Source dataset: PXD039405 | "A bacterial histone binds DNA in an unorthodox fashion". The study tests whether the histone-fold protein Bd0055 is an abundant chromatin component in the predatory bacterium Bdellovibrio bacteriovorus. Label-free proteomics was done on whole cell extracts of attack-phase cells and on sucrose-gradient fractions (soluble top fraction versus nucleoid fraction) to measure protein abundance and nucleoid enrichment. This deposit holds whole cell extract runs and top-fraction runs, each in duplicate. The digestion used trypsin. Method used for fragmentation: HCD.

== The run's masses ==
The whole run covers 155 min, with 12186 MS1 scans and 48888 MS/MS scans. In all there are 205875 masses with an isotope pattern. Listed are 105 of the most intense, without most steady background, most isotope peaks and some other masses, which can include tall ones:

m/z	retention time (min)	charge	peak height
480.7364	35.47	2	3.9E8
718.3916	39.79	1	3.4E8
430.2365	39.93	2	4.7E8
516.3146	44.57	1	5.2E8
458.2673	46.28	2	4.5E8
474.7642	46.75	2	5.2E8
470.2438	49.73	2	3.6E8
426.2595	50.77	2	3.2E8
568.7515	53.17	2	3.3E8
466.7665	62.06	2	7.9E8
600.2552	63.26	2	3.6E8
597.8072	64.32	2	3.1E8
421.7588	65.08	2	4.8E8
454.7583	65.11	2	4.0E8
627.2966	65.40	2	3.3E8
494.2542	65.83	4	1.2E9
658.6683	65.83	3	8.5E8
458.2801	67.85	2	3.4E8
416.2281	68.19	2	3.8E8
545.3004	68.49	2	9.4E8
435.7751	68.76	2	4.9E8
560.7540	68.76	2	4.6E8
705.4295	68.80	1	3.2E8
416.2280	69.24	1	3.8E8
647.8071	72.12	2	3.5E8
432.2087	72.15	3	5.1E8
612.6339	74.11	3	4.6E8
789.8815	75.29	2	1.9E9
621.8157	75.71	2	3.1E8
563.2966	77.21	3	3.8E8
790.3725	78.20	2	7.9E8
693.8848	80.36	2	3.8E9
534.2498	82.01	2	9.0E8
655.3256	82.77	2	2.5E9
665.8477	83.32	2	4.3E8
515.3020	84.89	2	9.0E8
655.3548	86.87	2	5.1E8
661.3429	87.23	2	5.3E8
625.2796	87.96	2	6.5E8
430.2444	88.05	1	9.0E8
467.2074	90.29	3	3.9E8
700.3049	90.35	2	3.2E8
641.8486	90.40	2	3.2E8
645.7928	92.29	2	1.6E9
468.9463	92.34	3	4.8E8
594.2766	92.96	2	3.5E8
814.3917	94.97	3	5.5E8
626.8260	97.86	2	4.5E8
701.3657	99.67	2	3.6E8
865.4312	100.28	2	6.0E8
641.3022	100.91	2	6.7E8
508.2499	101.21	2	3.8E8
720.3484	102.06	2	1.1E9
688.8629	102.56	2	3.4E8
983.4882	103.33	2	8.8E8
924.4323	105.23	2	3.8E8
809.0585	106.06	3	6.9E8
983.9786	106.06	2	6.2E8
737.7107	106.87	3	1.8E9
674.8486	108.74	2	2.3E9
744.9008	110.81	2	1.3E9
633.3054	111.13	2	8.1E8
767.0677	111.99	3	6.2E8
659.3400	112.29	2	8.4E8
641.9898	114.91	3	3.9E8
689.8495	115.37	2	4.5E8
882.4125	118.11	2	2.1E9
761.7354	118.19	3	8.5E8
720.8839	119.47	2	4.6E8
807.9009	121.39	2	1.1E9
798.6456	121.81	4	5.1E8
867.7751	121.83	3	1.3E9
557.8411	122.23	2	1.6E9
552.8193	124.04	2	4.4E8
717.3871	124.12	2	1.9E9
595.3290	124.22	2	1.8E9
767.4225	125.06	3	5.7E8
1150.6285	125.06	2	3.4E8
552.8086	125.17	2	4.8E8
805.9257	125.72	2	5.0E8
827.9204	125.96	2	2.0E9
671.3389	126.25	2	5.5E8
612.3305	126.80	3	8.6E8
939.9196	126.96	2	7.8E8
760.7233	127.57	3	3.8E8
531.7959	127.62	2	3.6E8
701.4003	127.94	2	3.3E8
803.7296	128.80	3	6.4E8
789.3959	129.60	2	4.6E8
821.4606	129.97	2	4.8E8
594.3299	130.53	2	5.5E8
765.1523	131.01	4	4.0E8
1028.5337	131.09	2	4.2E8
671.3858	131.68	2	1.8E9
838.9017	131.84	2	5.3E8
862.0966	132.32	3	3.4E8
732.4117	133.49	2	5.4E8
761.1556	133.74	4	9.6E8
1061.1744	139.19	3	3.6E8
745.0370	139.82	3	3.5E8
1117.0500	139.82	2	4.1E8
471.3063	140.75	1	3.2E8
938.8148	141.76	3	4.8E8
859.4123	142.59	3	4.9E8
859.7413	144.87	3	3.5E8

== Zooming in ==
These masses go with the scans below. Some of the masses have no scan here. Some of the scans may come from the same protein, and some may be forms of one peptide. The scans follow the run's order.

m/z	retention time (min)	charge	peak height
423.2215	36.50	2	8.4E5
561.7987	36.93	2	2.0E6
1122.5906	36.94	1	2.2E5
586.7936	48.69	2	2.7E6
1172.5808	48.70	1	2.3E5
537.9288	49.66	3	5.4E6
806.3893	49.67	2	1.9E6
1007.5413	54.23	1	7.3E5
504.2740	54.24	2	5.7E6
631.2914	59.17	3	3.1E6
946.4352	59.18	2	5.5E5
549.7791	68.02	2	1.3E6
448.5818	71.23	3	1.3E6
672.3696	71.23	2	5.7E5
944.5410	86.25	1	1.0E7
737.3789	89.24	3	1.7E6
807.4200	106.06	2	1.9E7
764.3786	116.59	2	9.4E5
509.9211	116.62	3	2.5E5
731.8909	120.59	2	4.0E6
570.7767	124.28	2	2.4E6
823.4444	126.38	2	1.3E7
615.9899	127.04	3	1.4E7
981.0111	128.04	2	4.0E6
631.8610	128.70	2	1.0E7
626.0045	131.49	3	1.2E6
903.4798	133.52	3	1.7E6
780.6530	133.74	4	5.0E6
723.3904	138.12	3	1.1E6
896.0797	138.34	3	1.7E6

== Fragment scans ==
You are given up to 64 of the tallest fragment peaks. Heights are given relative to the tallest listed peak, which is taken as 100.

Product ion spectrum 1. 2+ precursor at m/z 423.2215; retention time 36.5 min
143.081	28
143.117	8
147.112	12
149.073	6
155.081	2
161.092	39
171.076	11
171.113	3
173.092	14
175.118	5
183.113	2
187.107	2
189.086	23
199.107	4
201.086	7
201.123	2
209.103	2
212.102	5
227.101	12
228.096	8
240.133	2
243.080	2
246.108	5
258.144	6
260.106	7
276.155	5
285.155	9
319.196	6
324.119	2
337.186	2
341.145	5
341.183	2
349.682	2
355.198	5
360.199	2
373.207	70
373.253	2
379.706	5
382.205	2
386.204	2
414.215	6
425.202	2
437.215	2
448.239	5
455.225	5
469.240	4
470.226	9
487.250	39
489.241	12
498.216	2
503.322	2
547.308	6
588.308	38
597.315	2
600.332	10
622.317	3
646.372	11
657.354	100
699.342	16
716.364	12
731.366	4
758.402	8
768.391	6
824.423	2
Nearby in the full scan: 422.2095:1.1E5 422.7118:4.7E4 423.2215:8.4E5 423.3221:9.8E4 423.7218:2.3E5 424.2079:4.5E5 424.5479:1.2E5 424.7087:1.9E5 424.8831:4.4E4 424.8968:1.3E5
Proposed sequence: STGINPEK
Probability: 0.99
Competing matches: none
Ions assigned: 143.117 internal GI-CO, 147.112 y1, 161.092 a2, 171.076 b2-H2O, 171.113 internal GI, 189.086 b2, 199.107 internal PE-CO, 212.102 internal NP, 227.101 internal PE, 228.096 b3-H2O, 246.108 b3, 258.144 y2-H2O, 276.155 y2, 285.155 internal GIN, 341.145 internal NPE, 341.183 b4-H2O, 355.198 y3-H2O, 373.207 y3, 379.706 y7²⁺, 382.205 internal GINP, 386.204 internal TGIN, 414.215 parent-H2O²⁺, 455.225 b5-H2O, 469.240 y4-H2O, 470.226 y4-NH3, 487.250 y4, 600.332 y5, 657.354 y6, 758.402 y7
Probable second peptide in the scan: MQVENAR/2 at m/z 424.21, with 175.118 y1, 260.106 b2, 360.199 y3, 489.241 y4, 588.308 y5, 716.364 y6

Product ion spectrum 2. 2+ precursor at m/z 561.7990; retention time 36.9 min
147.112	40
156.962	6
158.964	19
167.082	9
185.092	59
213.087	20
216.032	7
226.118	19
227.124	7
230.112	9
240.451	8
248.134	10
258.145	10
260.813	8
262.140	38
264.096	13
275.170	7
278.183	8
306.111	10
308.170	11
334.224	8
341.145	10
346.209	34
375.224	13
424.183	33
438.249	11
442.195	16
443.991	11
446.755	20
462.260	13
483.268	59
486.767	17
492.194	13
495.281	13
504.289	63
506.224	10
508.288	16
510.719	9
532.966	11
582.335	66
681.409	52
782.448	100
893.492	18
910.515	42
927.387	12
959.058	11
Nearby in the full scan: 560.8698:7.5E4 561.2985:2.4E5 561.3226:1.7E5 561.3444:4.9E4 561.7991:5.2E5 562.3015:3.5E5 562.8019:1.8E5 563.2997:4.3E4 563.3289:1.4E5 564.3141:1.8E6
Proposed sequence: DPQTVVHAQK
Probability: 0.99
Competing matches: none
Ions assigned: 147.112 y1, 185.092 a2, 213.087 b2, 226.118 internal PQ, 227.124 internal PQ isotope, 230.112 internal QT, 258.145 y2-NH3, 275.170 y2, 308.170 internal VHA, 341.145 b3, 346.209 y3, 424.183 b4-H2O, 442.195 b4, 446.755 y8-H2O²⁺, 483.268 y4, 495.281 y9-H2O²⁺, 504.289 y9²⁺, 582.335 y5, 681.409 y6, 782.448 y7, 893.492 y8-NH3, 910.515 y8

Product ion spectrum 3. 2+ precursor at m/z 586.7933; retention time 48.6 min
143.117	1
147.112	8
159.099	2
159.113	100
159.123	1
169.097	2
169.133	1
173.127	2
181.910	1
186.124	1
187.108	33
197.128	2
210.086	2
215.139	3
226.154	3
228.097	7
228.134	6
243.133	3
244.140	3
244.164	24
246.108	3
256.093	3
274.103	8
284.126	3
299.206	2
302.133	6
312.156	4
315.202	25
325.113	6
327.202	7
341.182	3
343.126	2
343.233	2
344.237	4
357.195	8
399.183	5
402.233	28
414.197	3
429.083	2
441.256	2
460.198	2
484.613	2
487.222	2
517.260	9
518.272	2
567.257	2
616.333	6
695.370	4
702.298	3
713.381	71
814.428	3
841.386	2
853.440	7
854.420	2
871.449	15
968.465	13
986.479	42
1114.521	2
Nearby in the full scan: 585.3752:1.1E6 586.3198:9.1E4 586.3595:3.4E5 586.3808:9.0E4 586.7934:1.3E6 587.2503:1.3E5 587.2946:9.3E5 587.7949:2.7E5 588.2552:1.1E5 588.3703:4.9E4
Proposed sequence: SVDGTPVDSPAK
Probability: 0.98
Competing matches: none
Ions assigned: 147.112 y1, 159.113 a2, 169.097 b2-H2O, 169.133 internal PV-CO, 187.108 b2, 197.128 internal PV, 256.093 internal DGT-H2O, 274.103 internal DGT, 284.126 b3-H2O, 302.133 b3, 312.156 internal PVD, 315.202 y3, 357.195 y7²⁺, 402.233 y4, 460.198 b5, 517.260 y5, 616.333 y6, 695.370 y7-H2O, 713.381 y7, 814.428 y8, 853.440 y9-H2O, 854.420 y9-NH3, 871.449 y9, 968.465 y10-H2O, 986.479 y10

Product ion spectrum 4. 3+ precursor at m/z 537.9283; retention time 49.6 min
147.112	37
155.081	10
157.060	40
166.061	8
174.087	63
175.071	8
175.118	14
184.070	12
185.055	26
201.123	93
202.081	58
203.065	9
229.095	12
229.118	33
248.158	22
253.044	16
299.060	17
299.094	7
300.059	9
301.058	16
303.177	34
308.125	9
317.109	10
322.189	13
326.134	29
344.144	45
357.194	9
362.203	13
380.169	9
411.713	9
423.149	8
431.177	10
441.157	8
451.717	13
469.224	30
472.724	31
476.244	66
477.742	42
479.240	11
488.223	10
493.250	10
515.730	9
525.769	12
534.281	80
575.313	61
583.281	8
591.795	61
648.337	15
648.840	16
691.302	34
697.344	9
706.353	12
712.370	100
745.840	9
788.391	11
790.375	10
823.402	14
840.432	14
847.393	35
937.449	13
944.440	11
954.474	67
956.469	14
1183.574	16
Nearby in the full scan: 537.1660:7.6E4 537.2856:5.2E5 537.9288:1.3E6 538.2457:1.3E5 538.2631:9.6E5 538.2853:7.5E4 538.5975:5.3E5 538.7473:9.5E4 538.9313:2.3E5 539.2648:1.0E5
Proposed sequence: NSDLDINQHVNNTK
Probability: 0.99
Competing matches: none
Ions assigned: 147.112 y1, 174.087 a2, 175.071 internal SD-CO, 184.070 b2-H2O, 185.055 b2-NH3, 201.123 internal DL-CO, 202.081 b2, 203.065 internal SD, 229.118 internal DL, 248.158 y2, 299.094 b3-H2O, 317.109 b3, 344.144 internal DLD, 362.203 y3, 380.169 internal NQH, 411.713 y7-H2O²⁺, 431.177 internal SDLD, 469.224 y8-NH3²⁺, 476.244 y4, 477.742 y8²⁺, 493.250 internal INQH, 525.769 y9-NH3²⁺, 534.281 y9²⁺, 575.313 y5, 583.281 y10-NH3²⁺, 591.795 y10²⁺, 648.337 y11²⁺, 648.840 y11²⁺ isotope, 697.344 y12-NH3²⁺, 712.370 y6, 823.402 y7-NH3, 840.432 y7, 937.449 y8-NH3, 954.474 y8

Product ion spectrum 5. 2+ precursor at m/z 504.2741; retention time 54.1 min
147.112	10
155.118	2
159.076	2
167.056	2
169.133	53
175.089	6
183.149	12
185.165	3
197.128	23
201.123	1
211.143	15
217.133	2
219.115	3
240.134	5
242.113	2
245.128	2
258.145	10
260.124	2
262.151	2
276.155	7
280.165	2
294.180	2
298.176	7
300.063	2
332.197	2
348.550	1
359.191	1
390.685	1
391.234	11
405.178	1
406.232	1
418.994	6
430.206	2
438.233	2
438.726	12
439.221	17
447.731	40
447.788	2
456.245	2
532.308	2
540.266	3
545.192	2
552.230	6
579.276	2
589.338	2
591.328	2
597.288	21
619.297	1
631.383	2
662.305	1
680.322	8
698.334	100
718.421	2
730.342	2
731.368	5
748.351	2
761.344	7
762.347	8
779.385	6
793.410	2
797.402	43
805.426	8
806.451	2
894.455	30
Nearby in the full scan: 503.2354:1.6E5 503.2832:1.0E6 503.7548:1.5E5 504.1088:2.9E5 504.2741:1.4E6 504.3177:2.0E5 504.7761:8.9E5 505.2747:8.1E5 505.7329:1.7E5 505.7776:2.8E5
Proposed sequence: IPVTGTYEK
Probability: 0.99
Competing matches: none
Ions assigned: 147.112 y1, 159.076 internal TG, 169.133 internal PV-CO, 183.149 a2, 197.128 internal PV, 201.123 internal VT, 211.143 b2, 242.113 internal TGT-H2O, 258.145 y2-H2O, 260.124 internal TGT, 276.155 y2, 280.165 internal PVT-H2O, 298.176 internal PVT, 359.191 internal VTGT, 438.726 y8-H2O²⁺, 439.221 y3, 447.731 y8²⁺, 456.245 internal PVTGT, 540.266 y4, 579.276 y5-H2O, 597.288 y5, 680.322 y6-H2O, 698.334 y6, 779.385 y7-H2O, 797.402 y7, 894.455 y8

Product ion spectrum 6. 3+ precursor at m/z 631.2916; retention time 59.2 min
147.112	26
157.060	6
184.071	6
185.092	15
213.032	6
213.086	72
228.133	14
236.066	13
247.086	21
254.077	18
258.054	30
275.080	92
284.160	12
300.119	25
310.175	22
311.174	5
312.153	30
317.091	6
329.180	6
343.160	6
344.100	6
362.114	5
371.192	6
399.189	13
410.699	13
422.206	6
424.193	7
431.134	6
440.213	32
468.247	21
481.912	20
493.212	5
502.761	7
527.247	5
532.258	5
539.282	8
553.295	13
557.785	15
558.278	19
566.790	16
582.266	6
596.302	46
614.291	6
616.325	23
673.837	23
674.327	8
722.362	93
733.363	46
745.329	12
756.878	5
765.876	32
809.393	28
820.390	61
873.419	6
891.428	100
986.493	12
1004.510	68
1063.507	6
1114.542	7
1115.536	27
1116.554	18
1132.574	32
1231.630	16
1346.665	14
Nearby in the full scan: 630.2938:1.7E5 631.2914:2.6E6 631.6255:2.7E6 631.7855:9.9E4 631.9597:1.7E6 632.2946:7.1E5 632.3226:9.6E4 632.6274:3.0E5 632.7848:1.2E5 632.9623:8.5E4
Proposed sequence: NC[Carbamidomethyl]SSPDVQLASHGASAYK
Probability: 0.99
Competing matches: none
Ions assigned: 147.112 y1, 185.092 internal SP, 213.086 internal PD, 228.133 internal VQ, 247.086 a2, 258.054 b2-NH3, 275.080 b2, 300.119 internal SPD, 310.175 y2, 312.153 internal PDV, 343.160 internal DVQ, 344.100 b3-H2O, 362.114 b3, 399.189 internal SPDV, 410.699 y8²⁺, 431.134 b4-H2O, 440.213 internal PDVQ, 468.247 y4, 502.761 y10²⁺, 539.282 y5, 553.295 internal PDVQL, 557.785 y11-H2O²⁺, 558.278 y11-NH3²⁺, 566.790 y11²⁺, 596.302 y6, 616.325 y12²⁺, 673.837 y13²⁺, 722.362 y14²⁺, 733.363 y7, 756.878 y15-H2O²⁺, 765.876 y15²⁺, 809.393 y16²⁺, 820.390 y8, 873.419 y9-H2O, 891.428 y9, 986.493 y10-H2O, 1004.510 y10, 1115.536 y11-NH3, 1132.574 y11, 1231.630 y12, 1346.665 y13

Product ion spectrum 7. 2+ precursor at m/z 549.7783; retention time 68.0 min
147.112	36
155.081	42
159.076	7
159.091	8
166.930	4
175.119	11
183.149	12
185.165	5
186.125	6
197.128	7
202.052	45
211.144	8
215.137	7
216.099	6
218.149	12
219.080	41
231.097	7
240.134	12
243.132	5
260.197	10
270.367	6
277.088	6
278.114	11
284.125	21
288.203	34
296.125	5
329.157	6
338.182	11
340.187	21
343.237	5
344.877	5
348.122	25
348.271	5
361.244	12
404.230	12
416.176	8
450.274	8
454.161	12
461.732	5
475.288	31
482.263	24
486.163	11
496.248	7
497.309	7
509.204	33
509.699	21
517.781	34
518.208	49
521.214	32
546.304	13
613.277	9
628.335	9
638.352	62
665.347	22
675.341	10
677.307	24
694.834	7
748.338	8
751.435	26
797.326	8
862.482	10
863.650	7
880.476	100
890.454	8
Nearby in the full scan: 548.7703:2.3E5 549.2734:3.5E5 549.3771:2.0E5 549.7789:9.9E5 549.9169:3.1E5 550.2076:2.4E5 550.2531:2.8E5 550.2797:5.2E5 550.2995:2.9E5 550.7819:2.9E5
Proposed sequence: AM[Oxidation]ELYNTLK
Probability: 0.99
Competing matches: none
Ions assigned: 147.112 y1, 155.081 b2-CH4SO, 219.080 b2, 260.197 y2, 284.125 b3-CH4SO, 343.237 y3-H2O, 348.122 b3, 361.244 y3, 475.288 y4, 517.781 parent-CH4SO²⁺, 638.352 y5, 751.435 y6, 880.476 y7

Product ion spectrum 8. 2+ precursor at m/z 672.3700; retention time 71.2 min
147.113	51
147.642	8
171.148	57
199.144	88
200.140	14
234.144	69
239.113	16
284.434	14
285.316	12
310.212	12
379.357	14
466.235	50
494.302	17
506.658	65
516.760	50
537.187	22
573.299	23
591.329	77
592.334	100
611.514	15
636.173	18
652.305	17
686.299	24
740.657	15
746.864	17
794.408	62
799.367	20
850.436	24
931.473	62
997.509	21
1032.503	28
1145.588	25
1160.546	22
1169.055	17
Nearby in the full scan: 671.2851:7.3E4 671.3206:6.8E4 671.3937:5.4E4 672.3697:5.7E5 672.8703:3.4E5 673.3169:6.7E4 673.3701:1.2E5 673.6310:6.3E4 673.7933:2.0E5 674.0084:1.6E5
Proposed sequence: VVITHNADFLSK
Probability: 0.99
Competing matches: none
Ions assigned: 147.113 y1, 171.148 a2, 199.144 b2, 234.144 y2, 239.113 internal TH, 466.235 y8²⁺, 494.302 y4, 516.760 y9²⁺, 573.299 y10²⁺, 794.408 y7, 850.436 b8, 931.473 y8, 997.509 b9, 1032.503 y9, 1145.588 y10

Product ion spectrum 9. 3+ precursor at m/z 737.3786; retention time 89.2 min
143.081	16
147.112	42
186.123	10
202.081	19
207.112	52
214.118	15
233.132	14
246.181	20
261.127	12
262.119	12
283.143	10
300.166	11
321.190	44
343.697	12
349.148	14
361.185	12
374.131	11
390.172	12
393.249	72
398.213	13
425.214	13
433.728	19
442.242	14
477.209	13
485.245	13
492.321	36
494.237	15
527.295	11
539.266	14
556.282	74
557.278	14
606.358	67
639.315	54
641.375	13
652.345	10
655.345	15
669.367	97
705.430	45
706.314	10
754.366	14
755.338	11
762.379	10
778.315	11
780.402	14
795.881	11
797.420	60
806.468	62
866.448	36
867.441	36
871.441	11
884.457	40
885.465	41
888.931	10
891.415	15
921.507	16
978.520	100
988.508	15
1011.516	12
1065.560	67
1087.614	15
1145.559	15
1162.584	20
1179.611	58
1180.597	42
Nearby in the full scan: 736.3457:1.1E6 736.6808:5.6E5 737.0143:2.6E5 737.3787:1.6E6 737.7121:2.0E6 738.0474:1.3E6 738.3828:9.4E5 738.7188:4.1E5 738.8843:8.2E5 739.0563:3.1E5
Proposed sequence: unknown

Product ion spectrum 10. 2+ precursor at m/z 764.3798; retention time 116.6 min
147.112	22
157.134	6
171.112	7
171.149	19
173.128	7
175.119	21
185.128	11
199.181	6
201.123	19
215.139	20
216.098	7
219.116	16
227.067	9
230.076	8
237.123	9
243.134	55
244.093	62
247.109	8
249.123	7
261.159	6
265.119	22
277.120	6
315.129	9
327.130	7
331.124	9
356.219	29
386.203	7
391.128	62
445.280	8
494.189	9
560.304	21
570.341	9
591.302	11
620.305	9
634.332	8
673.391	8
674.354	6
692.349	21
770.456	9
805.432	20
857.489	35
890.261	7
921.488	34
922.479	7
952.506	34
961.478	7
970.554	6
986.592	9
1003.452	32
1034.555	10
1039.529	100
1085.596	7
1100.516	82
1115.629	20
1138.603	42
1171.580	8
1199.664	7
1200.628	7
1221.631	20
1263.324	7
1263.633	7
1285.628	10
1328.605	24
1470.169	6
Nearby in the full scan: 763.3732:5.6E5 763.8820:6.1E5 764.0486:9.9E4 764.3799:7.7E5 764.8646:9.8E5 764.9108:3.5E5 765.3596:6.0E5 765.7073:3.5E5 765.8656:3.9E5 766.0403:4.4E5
Proposed sequence: YTNDLSSILM[Oxidation]QAR
Probability: 0.90
Competing matches: none
Ions assigned: 175.119 y1, 237.123 a2, 247.109 b2-H2O, 265.119 b2, 494.189 b4, 634.332 y5, 770.456 y7-CH4SO, 921.488 y8, 1034.555 y9, 1085.596 y10-CH4SO, 1263.633 y11
Probable second peptide in the scan: DQM[Oxidation]VSFLTSDEIK/2 at m/z 764.86, with 147.112 y1, 244.093 b2, 391.128 b3, 591.302 y5, 692.349 y6, 805.432 y7, 1039.529 y9, 1138.603 y10, 1285.628 y11

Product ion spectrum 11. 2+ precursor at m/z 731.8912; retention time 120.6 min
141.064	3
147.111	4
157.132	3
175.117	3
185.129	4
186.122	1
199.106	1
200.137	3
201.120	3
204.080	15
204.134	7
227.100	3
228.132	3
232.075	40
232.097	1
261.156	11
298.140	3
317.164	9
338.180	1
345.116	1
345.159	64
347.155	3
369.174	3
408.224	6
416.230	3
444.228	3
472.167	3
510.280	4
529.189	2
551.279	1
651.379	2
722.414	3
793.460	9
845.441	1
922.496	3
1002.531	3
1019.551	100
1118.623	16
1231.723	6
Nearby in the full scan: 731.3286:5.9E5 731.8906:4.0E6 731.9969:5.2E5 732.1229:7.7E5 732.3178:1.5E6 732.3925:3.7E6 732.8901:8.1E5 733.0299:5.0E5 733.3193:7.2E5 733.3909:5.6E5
Proposed sequence: C[Carbamidomethyl]AIVPEAASILYR
Probability: 0.99
Competing matches: none
Ions assigned: 157.132 internal AI-CO, 175.117 y1, 185.129 internal AI, 199.106 internal PE-CO, 204.080 a2, 227.100 internal PE, 232.075 b2, 298.140 internal PEA, 317.164 a3, 338.180 y2, 345.159 b3, 369.174 internal PEAA, 416.230 a4, 444.228 b4, 510.280 y9²⁺, 651.379 y5, 722.414 y6, 793.460 y7, 922.496 y8, 1002.531 y9-NH3, 1019.551 y9, 1118.623 y10, 1231.723 y11

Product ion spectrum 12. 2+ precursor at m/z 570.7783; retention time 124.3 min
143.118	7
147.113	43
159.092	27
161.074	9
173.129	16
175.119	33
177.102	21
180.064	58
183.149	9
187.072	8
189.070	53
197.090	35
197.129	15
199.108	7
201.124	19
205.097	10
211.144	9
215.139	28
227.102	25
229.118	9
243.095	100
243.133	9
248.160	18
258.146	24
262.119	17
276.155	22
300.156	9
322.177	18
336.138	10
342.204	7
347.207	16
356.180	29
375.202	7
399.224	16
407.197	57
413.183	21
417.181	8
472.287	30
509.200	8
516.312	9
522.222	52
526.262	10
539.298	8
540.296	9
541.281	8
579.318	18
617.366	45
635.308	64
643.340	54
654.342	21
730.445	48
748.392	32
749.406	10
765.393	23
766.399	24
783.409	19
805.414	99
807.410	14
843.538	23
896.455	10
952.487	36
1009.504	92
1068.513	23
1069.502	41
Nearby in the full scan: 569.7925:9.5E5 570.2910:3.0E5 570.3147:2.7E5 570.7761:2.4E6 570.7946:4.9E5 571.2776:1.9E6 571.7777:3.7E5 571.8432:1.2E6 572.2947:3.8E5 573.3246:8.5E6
Proposed sequence: MGFGLLDMEK
Probability: 0.90
Competing matches: none
Ions assigned: 147.113 y1, 161.074 a2, 189.070 b2, 258.146 y2-H2O, 262.119 internal GFG, 276.155 y2, 336.138 b3, 342.204 internal LLD, 375.202 internal GFGL, 399.224 internal GLLD, 407.197 y3, 522.222 y4, 635.308 y5, 748.392 y6, 805.414 y7, 952.487 y8, 1009.504 y9

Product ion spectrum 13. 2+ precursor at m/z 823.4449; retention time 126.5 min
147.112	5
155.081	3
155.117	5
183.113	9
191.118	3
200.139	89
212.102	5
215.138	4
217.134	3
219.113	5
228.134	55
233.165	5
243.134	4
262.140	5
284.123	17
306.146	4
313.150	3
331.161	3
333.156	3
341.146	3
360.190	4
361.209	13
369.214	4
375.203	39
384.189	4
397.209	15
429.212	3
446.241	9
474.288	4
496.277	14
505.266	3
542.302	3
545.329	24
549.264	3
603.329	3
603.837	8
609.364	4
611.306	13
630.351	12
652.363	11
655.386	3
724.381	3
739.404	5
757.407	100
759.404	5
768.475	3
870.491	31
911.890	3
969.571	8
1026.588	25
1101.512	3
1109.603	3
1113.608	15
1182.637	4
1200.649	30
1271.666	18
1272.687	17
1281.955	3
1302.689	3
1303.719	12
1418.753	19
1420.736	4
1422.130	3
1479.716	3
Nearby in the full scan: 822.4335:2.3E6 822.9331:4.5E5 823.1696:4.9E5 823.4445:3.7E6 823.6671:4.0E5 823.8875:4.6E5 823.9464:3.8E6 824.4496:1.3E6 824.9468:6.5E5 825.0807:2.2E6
Proposed sequence: NIFASSGVIPDALVDK
Probability: 0.99
Competing matches: none
Ions assigned: 147.112 y1, 191.118 internal FA-CO, 200.139 a2, 219.113 internal FA, 228.134 b2, 262.140 y2, 284.123 internal PDA, 306.146 internal FAS, 331.161 internal SSGV, 361.209 y3, 375.203 b3, 397.209 internal IPDA, 429.212 b4-NH3, 446.241 b4, 474.288 y4, 496.277 internal PDALV, 545.329 y5, 611.306 internal PDALVD, 739.404 y7-H2O, 757.407 y7, 870.491 y8, 969.571 y9, 1026.588 y10, 1113.608 y11, 1182.637 y12-H2O, 1200.649 y12, 1418.753 y14

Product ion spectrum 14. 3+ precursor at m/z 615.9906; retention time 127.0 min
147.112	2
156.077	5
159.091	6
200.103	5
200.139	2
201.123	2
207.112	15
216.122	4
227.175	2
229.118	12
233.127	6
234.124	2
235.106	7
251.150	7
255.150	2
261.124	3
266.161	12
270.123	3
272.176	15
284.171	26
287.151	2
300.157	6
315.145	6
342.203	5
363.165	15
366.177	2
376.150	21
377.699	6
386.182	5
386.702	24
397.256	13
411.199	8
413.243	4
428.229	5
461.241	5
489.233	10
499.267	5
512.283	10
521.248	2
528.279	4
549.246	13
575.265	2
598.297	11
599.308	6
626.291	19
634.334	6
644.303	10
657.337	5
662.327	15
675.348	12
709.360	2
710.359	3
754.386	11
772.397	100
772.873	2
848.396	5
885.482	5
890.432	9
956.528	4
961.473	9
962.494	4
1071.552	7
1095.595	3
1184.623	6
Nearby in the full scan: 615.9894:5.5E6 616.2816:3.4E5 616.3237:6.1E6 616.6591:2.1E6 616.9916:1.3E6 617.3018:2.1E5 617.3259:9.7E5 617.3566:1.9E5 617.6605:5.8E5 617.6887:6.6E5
Proposed sequence: YAQWILDAIPYDLHK
Probability: 0.99
Competing matches: none
Ions assigned: 147.112 y1, 159.091 immonium W, 200.103 internal AQ, 201.123 internal LD-CO, 207.112 a2, 227.175 internal IL, 229.118 internal LD, 233.127 internal PY-CO, 235.106 b2, 251.150 internal LH, 261.124 internal PY, 266.161 y2-H2O, 284.171 y2, 287.151 internal QW-CO, 300.157 internal LDA, 315.145 internal QW, 342.203 internal ILD, 363.165 b3, 366.177 internal DLH, 376.150 internal PYD, 377.699 y6-H2O²⁺, 386.182 internal AQW, 386.702 y6²⁺, 397.256 y3, 428.229 internal QWI, 489.233 internal IPYD, 499.267 internal AQWI, 512.283 y4, 521.248 a4, 528.279 internal WILD, 549.246 b4, 626.291 internal PYDLH, 634.334 a5, 657.337 y5-H2O, 662.327 b5, 675.348 y5, 754.386 y6-H2O, 772.397 y6, 885.482 y7, 890.432 b7, 956.528 y8, 961.473 b8, 1071.552 y9, 1184.623 y10

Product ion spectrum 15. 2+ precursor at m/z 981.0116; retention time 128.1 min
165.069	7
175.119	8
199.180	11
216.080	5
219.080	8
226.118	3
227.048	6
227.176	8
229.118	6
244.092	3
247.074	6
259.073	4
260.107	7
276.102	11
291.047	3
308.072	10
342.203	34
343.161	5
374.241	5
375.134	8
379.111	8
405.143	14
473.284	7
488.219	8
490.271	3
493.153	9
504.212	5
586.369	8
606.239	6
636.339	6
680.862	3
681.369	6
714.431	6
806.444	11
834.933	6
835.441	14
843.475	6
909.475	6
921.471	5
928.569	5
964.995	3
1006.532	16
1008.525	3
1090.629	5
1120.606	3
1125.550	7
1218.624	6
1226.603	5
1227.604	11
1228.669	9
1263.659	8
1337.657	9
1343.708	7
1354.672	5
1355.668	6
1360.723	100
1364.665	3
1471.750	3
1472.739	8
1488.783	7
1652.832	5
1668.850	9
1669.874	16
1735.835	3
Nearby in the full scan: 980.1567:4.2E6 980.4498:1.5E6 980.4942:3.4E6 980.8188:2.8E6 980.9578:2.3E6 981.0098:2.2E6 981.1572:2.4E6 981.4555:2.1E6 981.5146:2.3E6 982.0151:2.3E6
Proposed sequence: ILDMQPGSIYEQLGIQR
Probability: 0.65
Competing matches: LLDMQPGSIYEQLGLQR, probability 0.25; ILDMQPGSIYEQLGLQR, probability 0.05
Ions assigned, taking the likeliest candidate: 175.119 y1, 199.180 a2, 219.080 internal DM-CO, 226.118 internal QP, 227.176 b2, 229.118 internal LD, 247.074 internal DM, 260.107 internal MQ, 342.203 b3, 375.134 internal DMQ, 473.284 y4, 488.219 internal LDMQ, 586.369 y5, 680.862 y12²⁺, 714.431 y6, 843.475 y7, 1006.532 y8, 1263.659 y11, 1343.708 y12-NH3, 1360.723 y12, 1471.750 y13-NH3, 1488.783 y13
Probable second peptide in the scan: C[Carbamidomethyl]M[Oxidation]ANIQTGFDGIFDNLK/2 at m/z 980.45, with 308.072 b2, 374.241 y3, 379.111 b3, 493.153 b4, 606.239 b5, 636.339 y5, 806.444 y7, 921.471 y8, 1226.603 y11, 1354.672 y12, 1652.832 y15

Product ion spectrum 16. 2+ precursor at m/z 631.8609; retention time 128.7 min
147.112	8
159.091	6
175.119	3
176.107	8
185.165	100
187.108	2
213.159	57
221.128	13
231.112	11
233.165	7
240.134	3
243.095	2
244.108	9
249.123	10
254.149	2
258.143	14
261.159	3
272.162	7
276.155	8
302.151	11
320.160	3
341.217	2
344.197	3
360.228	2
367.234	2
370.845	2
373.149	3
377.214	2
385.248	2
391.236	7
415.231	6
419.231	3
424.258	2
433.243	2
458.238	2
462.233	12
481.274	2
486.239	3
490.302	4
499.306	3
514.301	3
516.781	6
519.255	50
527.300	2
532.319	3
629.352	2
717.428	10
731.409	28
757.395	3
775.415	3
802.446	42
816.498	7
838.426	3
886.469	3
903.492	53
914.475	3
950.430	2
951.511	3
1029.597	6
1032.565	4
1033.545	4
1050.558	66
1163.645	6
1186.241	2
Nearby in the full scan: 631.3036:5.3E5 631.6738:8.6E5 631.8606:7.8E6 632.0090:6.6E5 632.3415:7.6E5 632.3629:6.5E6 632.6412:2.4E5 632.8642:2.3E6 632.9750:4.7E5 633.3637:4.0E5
Proposed sequence: VLFTAVLGWEK
Probability: 0.99
Competing matches: none
Ions assigned: 147.112 y1, 159.091 immonium W, 185.165 a2, 213.159 b2, 221.128 internal FT-CO, 231.112 internal FT-H2O, 233.165 internal LF-CO, 244.108 internal GW, 249.123 internal FT, 254.149 internal TAV-H2O, 258.143 y2-H2O, 261.159 internal LF, 272.162 internal TAV, 276.155 y2, 302.151 internal FTA-H2O, 320.160 internal FTA, 341.217 internal AVLG, 360.228 b3, 373.149 internal GWE, 419.231 internal FTAV, 433.243 internal LFTA, 462.233 y3, 514.301 b5-H2O, 516.781 y9-H2O²⁺, 519.255 y4, 731.409 y6, 802.446 y7, 886.469 y8-NH3, 903.492 y8, 1050.558 y9, 1163.645 y10

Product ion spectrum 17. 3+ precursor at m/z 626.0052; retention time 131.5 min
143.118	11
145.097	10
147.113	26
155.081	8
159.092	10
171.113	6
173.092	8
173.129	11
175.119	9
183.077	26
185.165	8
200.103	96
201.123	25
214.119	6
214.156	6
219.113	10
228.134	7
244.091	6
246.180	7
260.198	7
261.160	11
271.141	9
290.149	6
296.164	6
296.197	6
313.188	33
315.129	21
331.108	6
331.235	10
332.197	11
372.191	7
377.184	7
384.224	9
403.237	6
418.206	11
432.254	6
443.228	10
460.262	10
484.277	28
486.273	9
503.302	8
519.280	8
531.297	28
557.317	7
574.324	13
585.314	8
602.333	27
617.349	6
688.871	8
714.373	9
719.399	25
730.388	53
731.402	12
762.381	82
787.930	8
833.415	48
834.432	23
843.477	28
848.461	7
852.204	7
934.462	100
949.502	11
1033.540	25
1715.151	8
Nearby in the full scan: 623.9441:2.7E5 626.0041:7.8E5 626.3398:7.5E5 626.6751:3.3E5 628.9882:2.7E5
Proposed sequence: AQLFAAQLVTAGMNEALK
Probability: 0.99
Competing matches: none
Ions assigned: 145.097 internal TA-CO, 147.113 y1, 155.081 internal TA-H2O, 173.092 internal TA, 173.129 internal VT-CO, 183.077 b2-NH3, 200.103 b2, 201.123 internal VT, 219.113 internal FA, 244.091 internal NE, 260.198 y2, 261.160 internal LF, 271.141 internal AAQ, 290.149 internal FAA, 296.164 b3-NH3, 313.188 b3, 315.129 internal NEA, 331.235 y3, 332.197 internal LFA, 384.224 internal AAQL, 403.237 internal LFAA, 418.206 internal FAAQ, 443.228 b4-NH3, 460.262 b4, 503.302 a5, 531.297 b5, 574.324 y5, 585.314 b6-NH3, 602.333 b6, 730.388 b7, 762.381 y7, 833.415 y8, 843.477 b8, 934.462 y9, 1033.540 y10

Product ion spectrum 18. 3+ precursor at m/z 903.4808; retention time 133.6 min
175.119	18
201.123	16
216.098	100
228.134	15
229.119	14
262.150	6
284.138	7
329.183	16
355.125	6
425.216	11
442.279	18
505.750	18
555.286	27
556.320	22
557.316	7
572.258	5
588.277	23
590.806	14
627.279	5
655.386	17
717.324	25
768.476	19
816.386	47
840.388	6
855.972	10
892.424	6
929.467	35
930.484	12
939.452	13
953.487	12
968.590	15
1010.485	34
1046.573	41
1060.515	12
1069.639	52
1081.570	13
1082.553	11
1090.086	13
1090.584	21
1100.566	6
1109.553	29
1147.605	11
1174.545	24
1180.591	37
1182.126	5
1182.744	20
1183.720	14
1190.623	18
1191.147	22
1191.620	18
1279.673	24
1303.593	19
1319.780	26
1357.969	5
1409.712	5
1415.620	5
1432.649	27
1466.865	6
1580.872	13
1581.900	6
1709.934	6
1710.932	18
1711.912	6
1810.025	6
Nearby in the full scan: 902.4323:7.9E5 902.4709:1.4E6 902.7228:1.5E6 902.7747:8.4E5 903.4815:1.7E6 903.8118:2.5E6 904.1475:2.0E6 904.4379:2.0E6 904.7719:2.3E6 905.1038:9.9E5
Proposed sequence: TNISNSPWVENFHITSLLVNPLGR
Probability: 0.99
Competing matches: none
Ions assigned: 175.119 y1, 216.098 b2, 329.183 b3, 442.279 y4, 556.320 y5, 655.386 y6, 768.476 y7, 968.590 y9, 1046.573 y18²⁺, 1069.639 y10, 1081.570 y19-NH3²⁺, 1090.086 y19²⁺, 1090.584 y19²⁺ isotope, 1190.623 y21²⁺, 1319.780 y12, 1709.934 y15

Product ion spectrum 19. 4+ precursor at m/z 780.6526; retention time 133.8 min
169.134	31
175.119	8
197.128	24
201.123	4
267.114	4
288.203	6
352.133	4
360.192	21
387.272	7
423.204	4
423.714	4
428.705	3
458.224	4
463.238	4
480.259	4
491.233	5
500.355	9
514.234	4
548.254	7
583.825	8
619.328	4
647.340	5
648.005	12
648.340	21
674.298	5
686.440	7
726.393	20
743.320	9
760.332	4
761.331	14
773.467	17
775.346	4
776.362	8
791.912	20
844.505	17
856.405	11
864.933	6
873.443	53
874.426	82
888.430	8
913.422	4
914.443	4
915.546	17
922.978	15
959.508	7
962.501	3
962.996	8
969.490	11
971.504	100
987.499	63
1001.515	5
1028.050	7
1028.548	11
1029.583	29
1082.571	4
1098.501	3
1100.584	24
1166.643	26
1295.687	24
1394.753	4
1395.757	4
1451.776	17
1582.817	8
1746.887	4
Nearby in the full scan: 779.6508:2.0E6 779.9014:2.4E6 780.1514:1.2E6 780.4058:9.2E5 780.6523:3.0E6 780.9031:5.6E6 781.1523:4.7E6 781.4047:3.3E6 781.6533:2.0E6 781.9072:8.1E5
Proposed sequence: no reliable match

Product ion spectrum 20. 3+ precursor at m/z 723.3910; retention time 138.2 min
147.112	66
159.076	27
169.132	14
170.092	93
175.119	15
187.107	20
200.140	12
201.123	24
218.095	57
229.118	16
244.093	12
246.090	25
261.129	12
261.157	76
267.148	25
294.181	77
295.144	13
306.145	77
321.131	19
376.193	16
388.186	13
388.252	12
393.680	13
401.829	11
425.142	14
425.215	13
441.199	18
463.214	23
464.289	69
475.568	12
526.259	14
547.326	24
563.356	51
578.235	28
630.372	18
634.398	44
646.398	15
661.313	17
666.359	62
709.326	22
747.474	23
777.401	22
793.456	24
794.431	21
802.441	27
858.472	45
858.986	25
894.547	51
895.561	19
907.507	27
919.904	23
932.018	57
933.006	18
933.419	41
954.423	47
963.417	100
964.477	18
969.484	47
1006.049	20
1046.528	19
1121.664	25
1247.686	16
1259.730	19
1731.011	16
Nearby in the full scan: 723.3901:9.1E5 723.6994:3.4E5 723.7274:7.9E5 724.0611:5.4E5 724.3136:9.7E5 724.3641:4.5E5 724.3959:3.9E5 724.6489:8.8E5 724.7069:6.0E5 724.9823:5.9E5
Proposed sequence: TGFFLDQTHNIFLAVGLFK
Probability: 0.99
Competing matches: none
Ions assigned: 147.112 y1, 159.076 b2, 294.181 y2, 306.145 b3, 464.289 y4, 563.356 y5, 634.398 y6, 747.474 y7, 858.472 y15²⁺, 894.547 y8, 932.018 y16²⁺, 1121.664 y10

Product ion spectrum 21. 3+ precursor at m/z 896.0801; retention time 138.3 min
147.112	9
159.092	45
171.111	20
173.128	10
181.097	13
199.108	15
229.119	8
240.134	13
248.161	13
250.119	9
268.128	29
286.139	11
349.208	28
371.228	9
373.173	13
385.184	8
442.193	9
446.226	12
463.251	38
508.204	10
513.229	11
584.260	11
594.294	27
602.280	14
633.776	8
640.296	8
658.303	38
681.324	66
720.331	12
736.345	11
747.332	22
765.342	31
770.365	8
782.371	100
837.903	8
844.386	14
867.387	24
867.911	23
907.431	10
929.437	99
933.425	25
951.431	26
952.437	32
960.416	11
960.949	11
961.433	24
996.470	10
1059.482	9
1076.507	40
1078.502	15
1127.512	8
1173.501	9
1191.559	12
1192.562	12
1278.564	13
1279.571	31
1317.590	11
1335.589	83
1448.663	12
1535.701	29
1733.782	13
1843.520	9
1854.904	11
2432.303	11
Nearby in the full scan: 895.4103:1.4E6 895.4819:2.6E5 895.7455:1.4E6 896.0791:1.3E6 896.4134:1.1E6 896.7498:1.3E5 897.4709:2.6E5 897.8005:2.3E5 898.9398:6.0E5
Proposed sequence: GSLDSAAYWPTSLGSDFFTSMNTTK with an M+2 precursor
Probability: 0.99
Competing matches: none
Ions assigned: 147.112 y1, 159.092 immonium W, 171.111 internal LG, 181.097 internal PT-H2O, 199.108 internal PT, 229.119 internal LD, 240.134 b3-H2O, 248.161 y2, 268.128 internal PTS-H2O, 286.139 internal PTS, 349.208 y3, 373.173 b4, 442.193 b5-H2O, 446.226 y4-NH3, 463.251 y4, 513.229 b6-H2O, 584.260 b7-H2O, 594.294 y5, 602.280 b7, 681.324 y6, 747.332 b8-H2O, 765.342 b8, 782.371 y7, 929.437 y8, 933.425 b9-H2O, 951.431 b9, 952.437 b9 isotope, 1059.482 y9-NH3, 1076.507 y9, 1278.564 y11, 1279.571 y11 isotope, 1317.590 y12-H2O, 1335.589 y12, 1448.663 y13, 1535.701 y14, 1733.782 y16

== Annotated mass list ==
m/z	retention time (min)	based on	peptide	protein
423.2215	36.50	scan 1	STGINPEK	Uncharacterized protein (Q6MKA8)
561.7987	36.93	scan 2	DPQTVVHAQK	NadR/Ttd14 AAA domain-containing protein (Q6MKJ8)
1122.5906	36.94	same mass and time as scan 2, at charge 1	DPQTVVHAQK	NadR/Ttd14 AAA domain-containing protein (Q6MKJ8)
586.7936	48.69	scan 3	SVDGTPVDSPAK	gspC
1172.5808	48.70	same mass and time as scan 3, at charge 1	SVDGTPVDSPAK	gspC
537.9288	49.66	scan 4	NSDLDINQHVNNTK	Uncharacterized protein (Q6MKA8)
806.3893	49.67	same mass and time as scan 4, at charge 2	NSDLDINQHVNNTK	Uncharacterized protein (Q6MKA8)
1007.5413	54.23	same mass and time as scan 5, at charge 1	IPVTGTYEK	Uncharacterized protein (Q6MKA8)
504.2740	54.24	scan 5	IPVTGTYEK	Uncharacterized protein (Q6MKA8)
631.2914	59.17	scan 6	NC[Carbamidomethyl]SSPDVQLASHGASAYK	Uncharacterized protein (Q6MKA8)
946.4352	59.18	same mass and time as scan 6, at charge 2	NC[Carbamidomethyl]SSPDVQLASHGASAYK	Uncharacterized protein (Q6MKA8)
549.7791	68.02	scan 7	AM[Oxidation]ELYNTLK	gspC
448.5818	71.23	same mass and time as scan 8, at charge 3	VVITHNADFLSK	NadR/Ttd14 AAA domain-containing protein (Q6MKJ8)
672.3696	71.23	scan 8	VVITHNADFLSK	NadR/Ttd14 AAA domain-containing protein (Q6MKJ8)
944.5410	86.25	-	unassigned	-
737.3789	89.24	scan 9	unassigned	-
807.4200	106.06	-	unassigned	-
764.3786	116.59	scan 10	YTNDLSSILM[Oxidation]QAR	gspC
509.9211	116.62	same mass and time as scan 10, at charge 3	YTNDLSSILM[Oxidation]QAR	gspC
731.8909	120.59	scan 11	C[Carbamidomethyl]AIVPEAASILYR	NadR/Ttd14 AAA domain-containing protein (Q6MKJ8)
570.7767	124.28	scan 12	MGFGLLDMEK	Uncharacterized protein (Q6MKA8)
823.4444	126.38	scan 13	NIFASSGVIPDALVDK	gspC
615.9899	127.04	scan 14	YAQWILDAIPYDLHK	Uncharacterized protein (Q6MKA8)
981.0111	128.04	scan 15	ILDMQPGSIYEQLGIQR (I or L uncertain)	gspC
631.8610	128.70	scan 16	VLFTAVLGWEK	Uncharacterized protein (Q6MKA8)
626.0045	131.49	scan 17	AQLFAAQLVTAGMNEALK	SAM-dependent methyltransferase (Q6MI77)
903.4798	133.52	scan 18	TNISNSPWVENFHITSLLVNPLGR	Uncharacterized protein (Q6MKA8)
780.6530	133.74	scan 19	unassigned	-
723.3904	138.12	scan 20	TGFFLDQTHNIFLAVGLFK	SAM-dependent methyltransferase (Q6MI77)
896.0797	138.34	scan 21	GSLDSAAYWPTSLGSDFFTSMNTTK with an M+2 precursor	NadR/Ttd14 AAA domain-containing protein (Q6MKJ8)

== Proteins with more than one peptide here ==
- Scans 1, 4, 5, 6, 12, 14, 16 and 18: 8 peptides of Uncharacterized protein (Bd2498, Q6MKA8). These scans cover residues 2-25, 46-55, 141-157, 165-193, 219-236 and 245-255 of its 257 residues.
- Scans 2, 8, 11 and 21: 4 peptides of NadR/Ttd14 AAA domain-containing protein (Bd2390, Q6MKJ8). These scans cover residues 32-44, 52-61, 88-112 and 165-176 of its 201 residues.
- Scans 3, 7, 10, 13 and 15: 5 peptides of General secretion pathway protein C (gspC, Q6MMM7). These scans cover residues 72-87, 210-222, 239-255 and 261-281 of its 304 residues.
- Scans 17 and 20: 2 peptides of SAM-dependent methyltransferase (Bd3292, Q6MI77). These scans cover residues 128-145 and 231-249 of its 434 residues.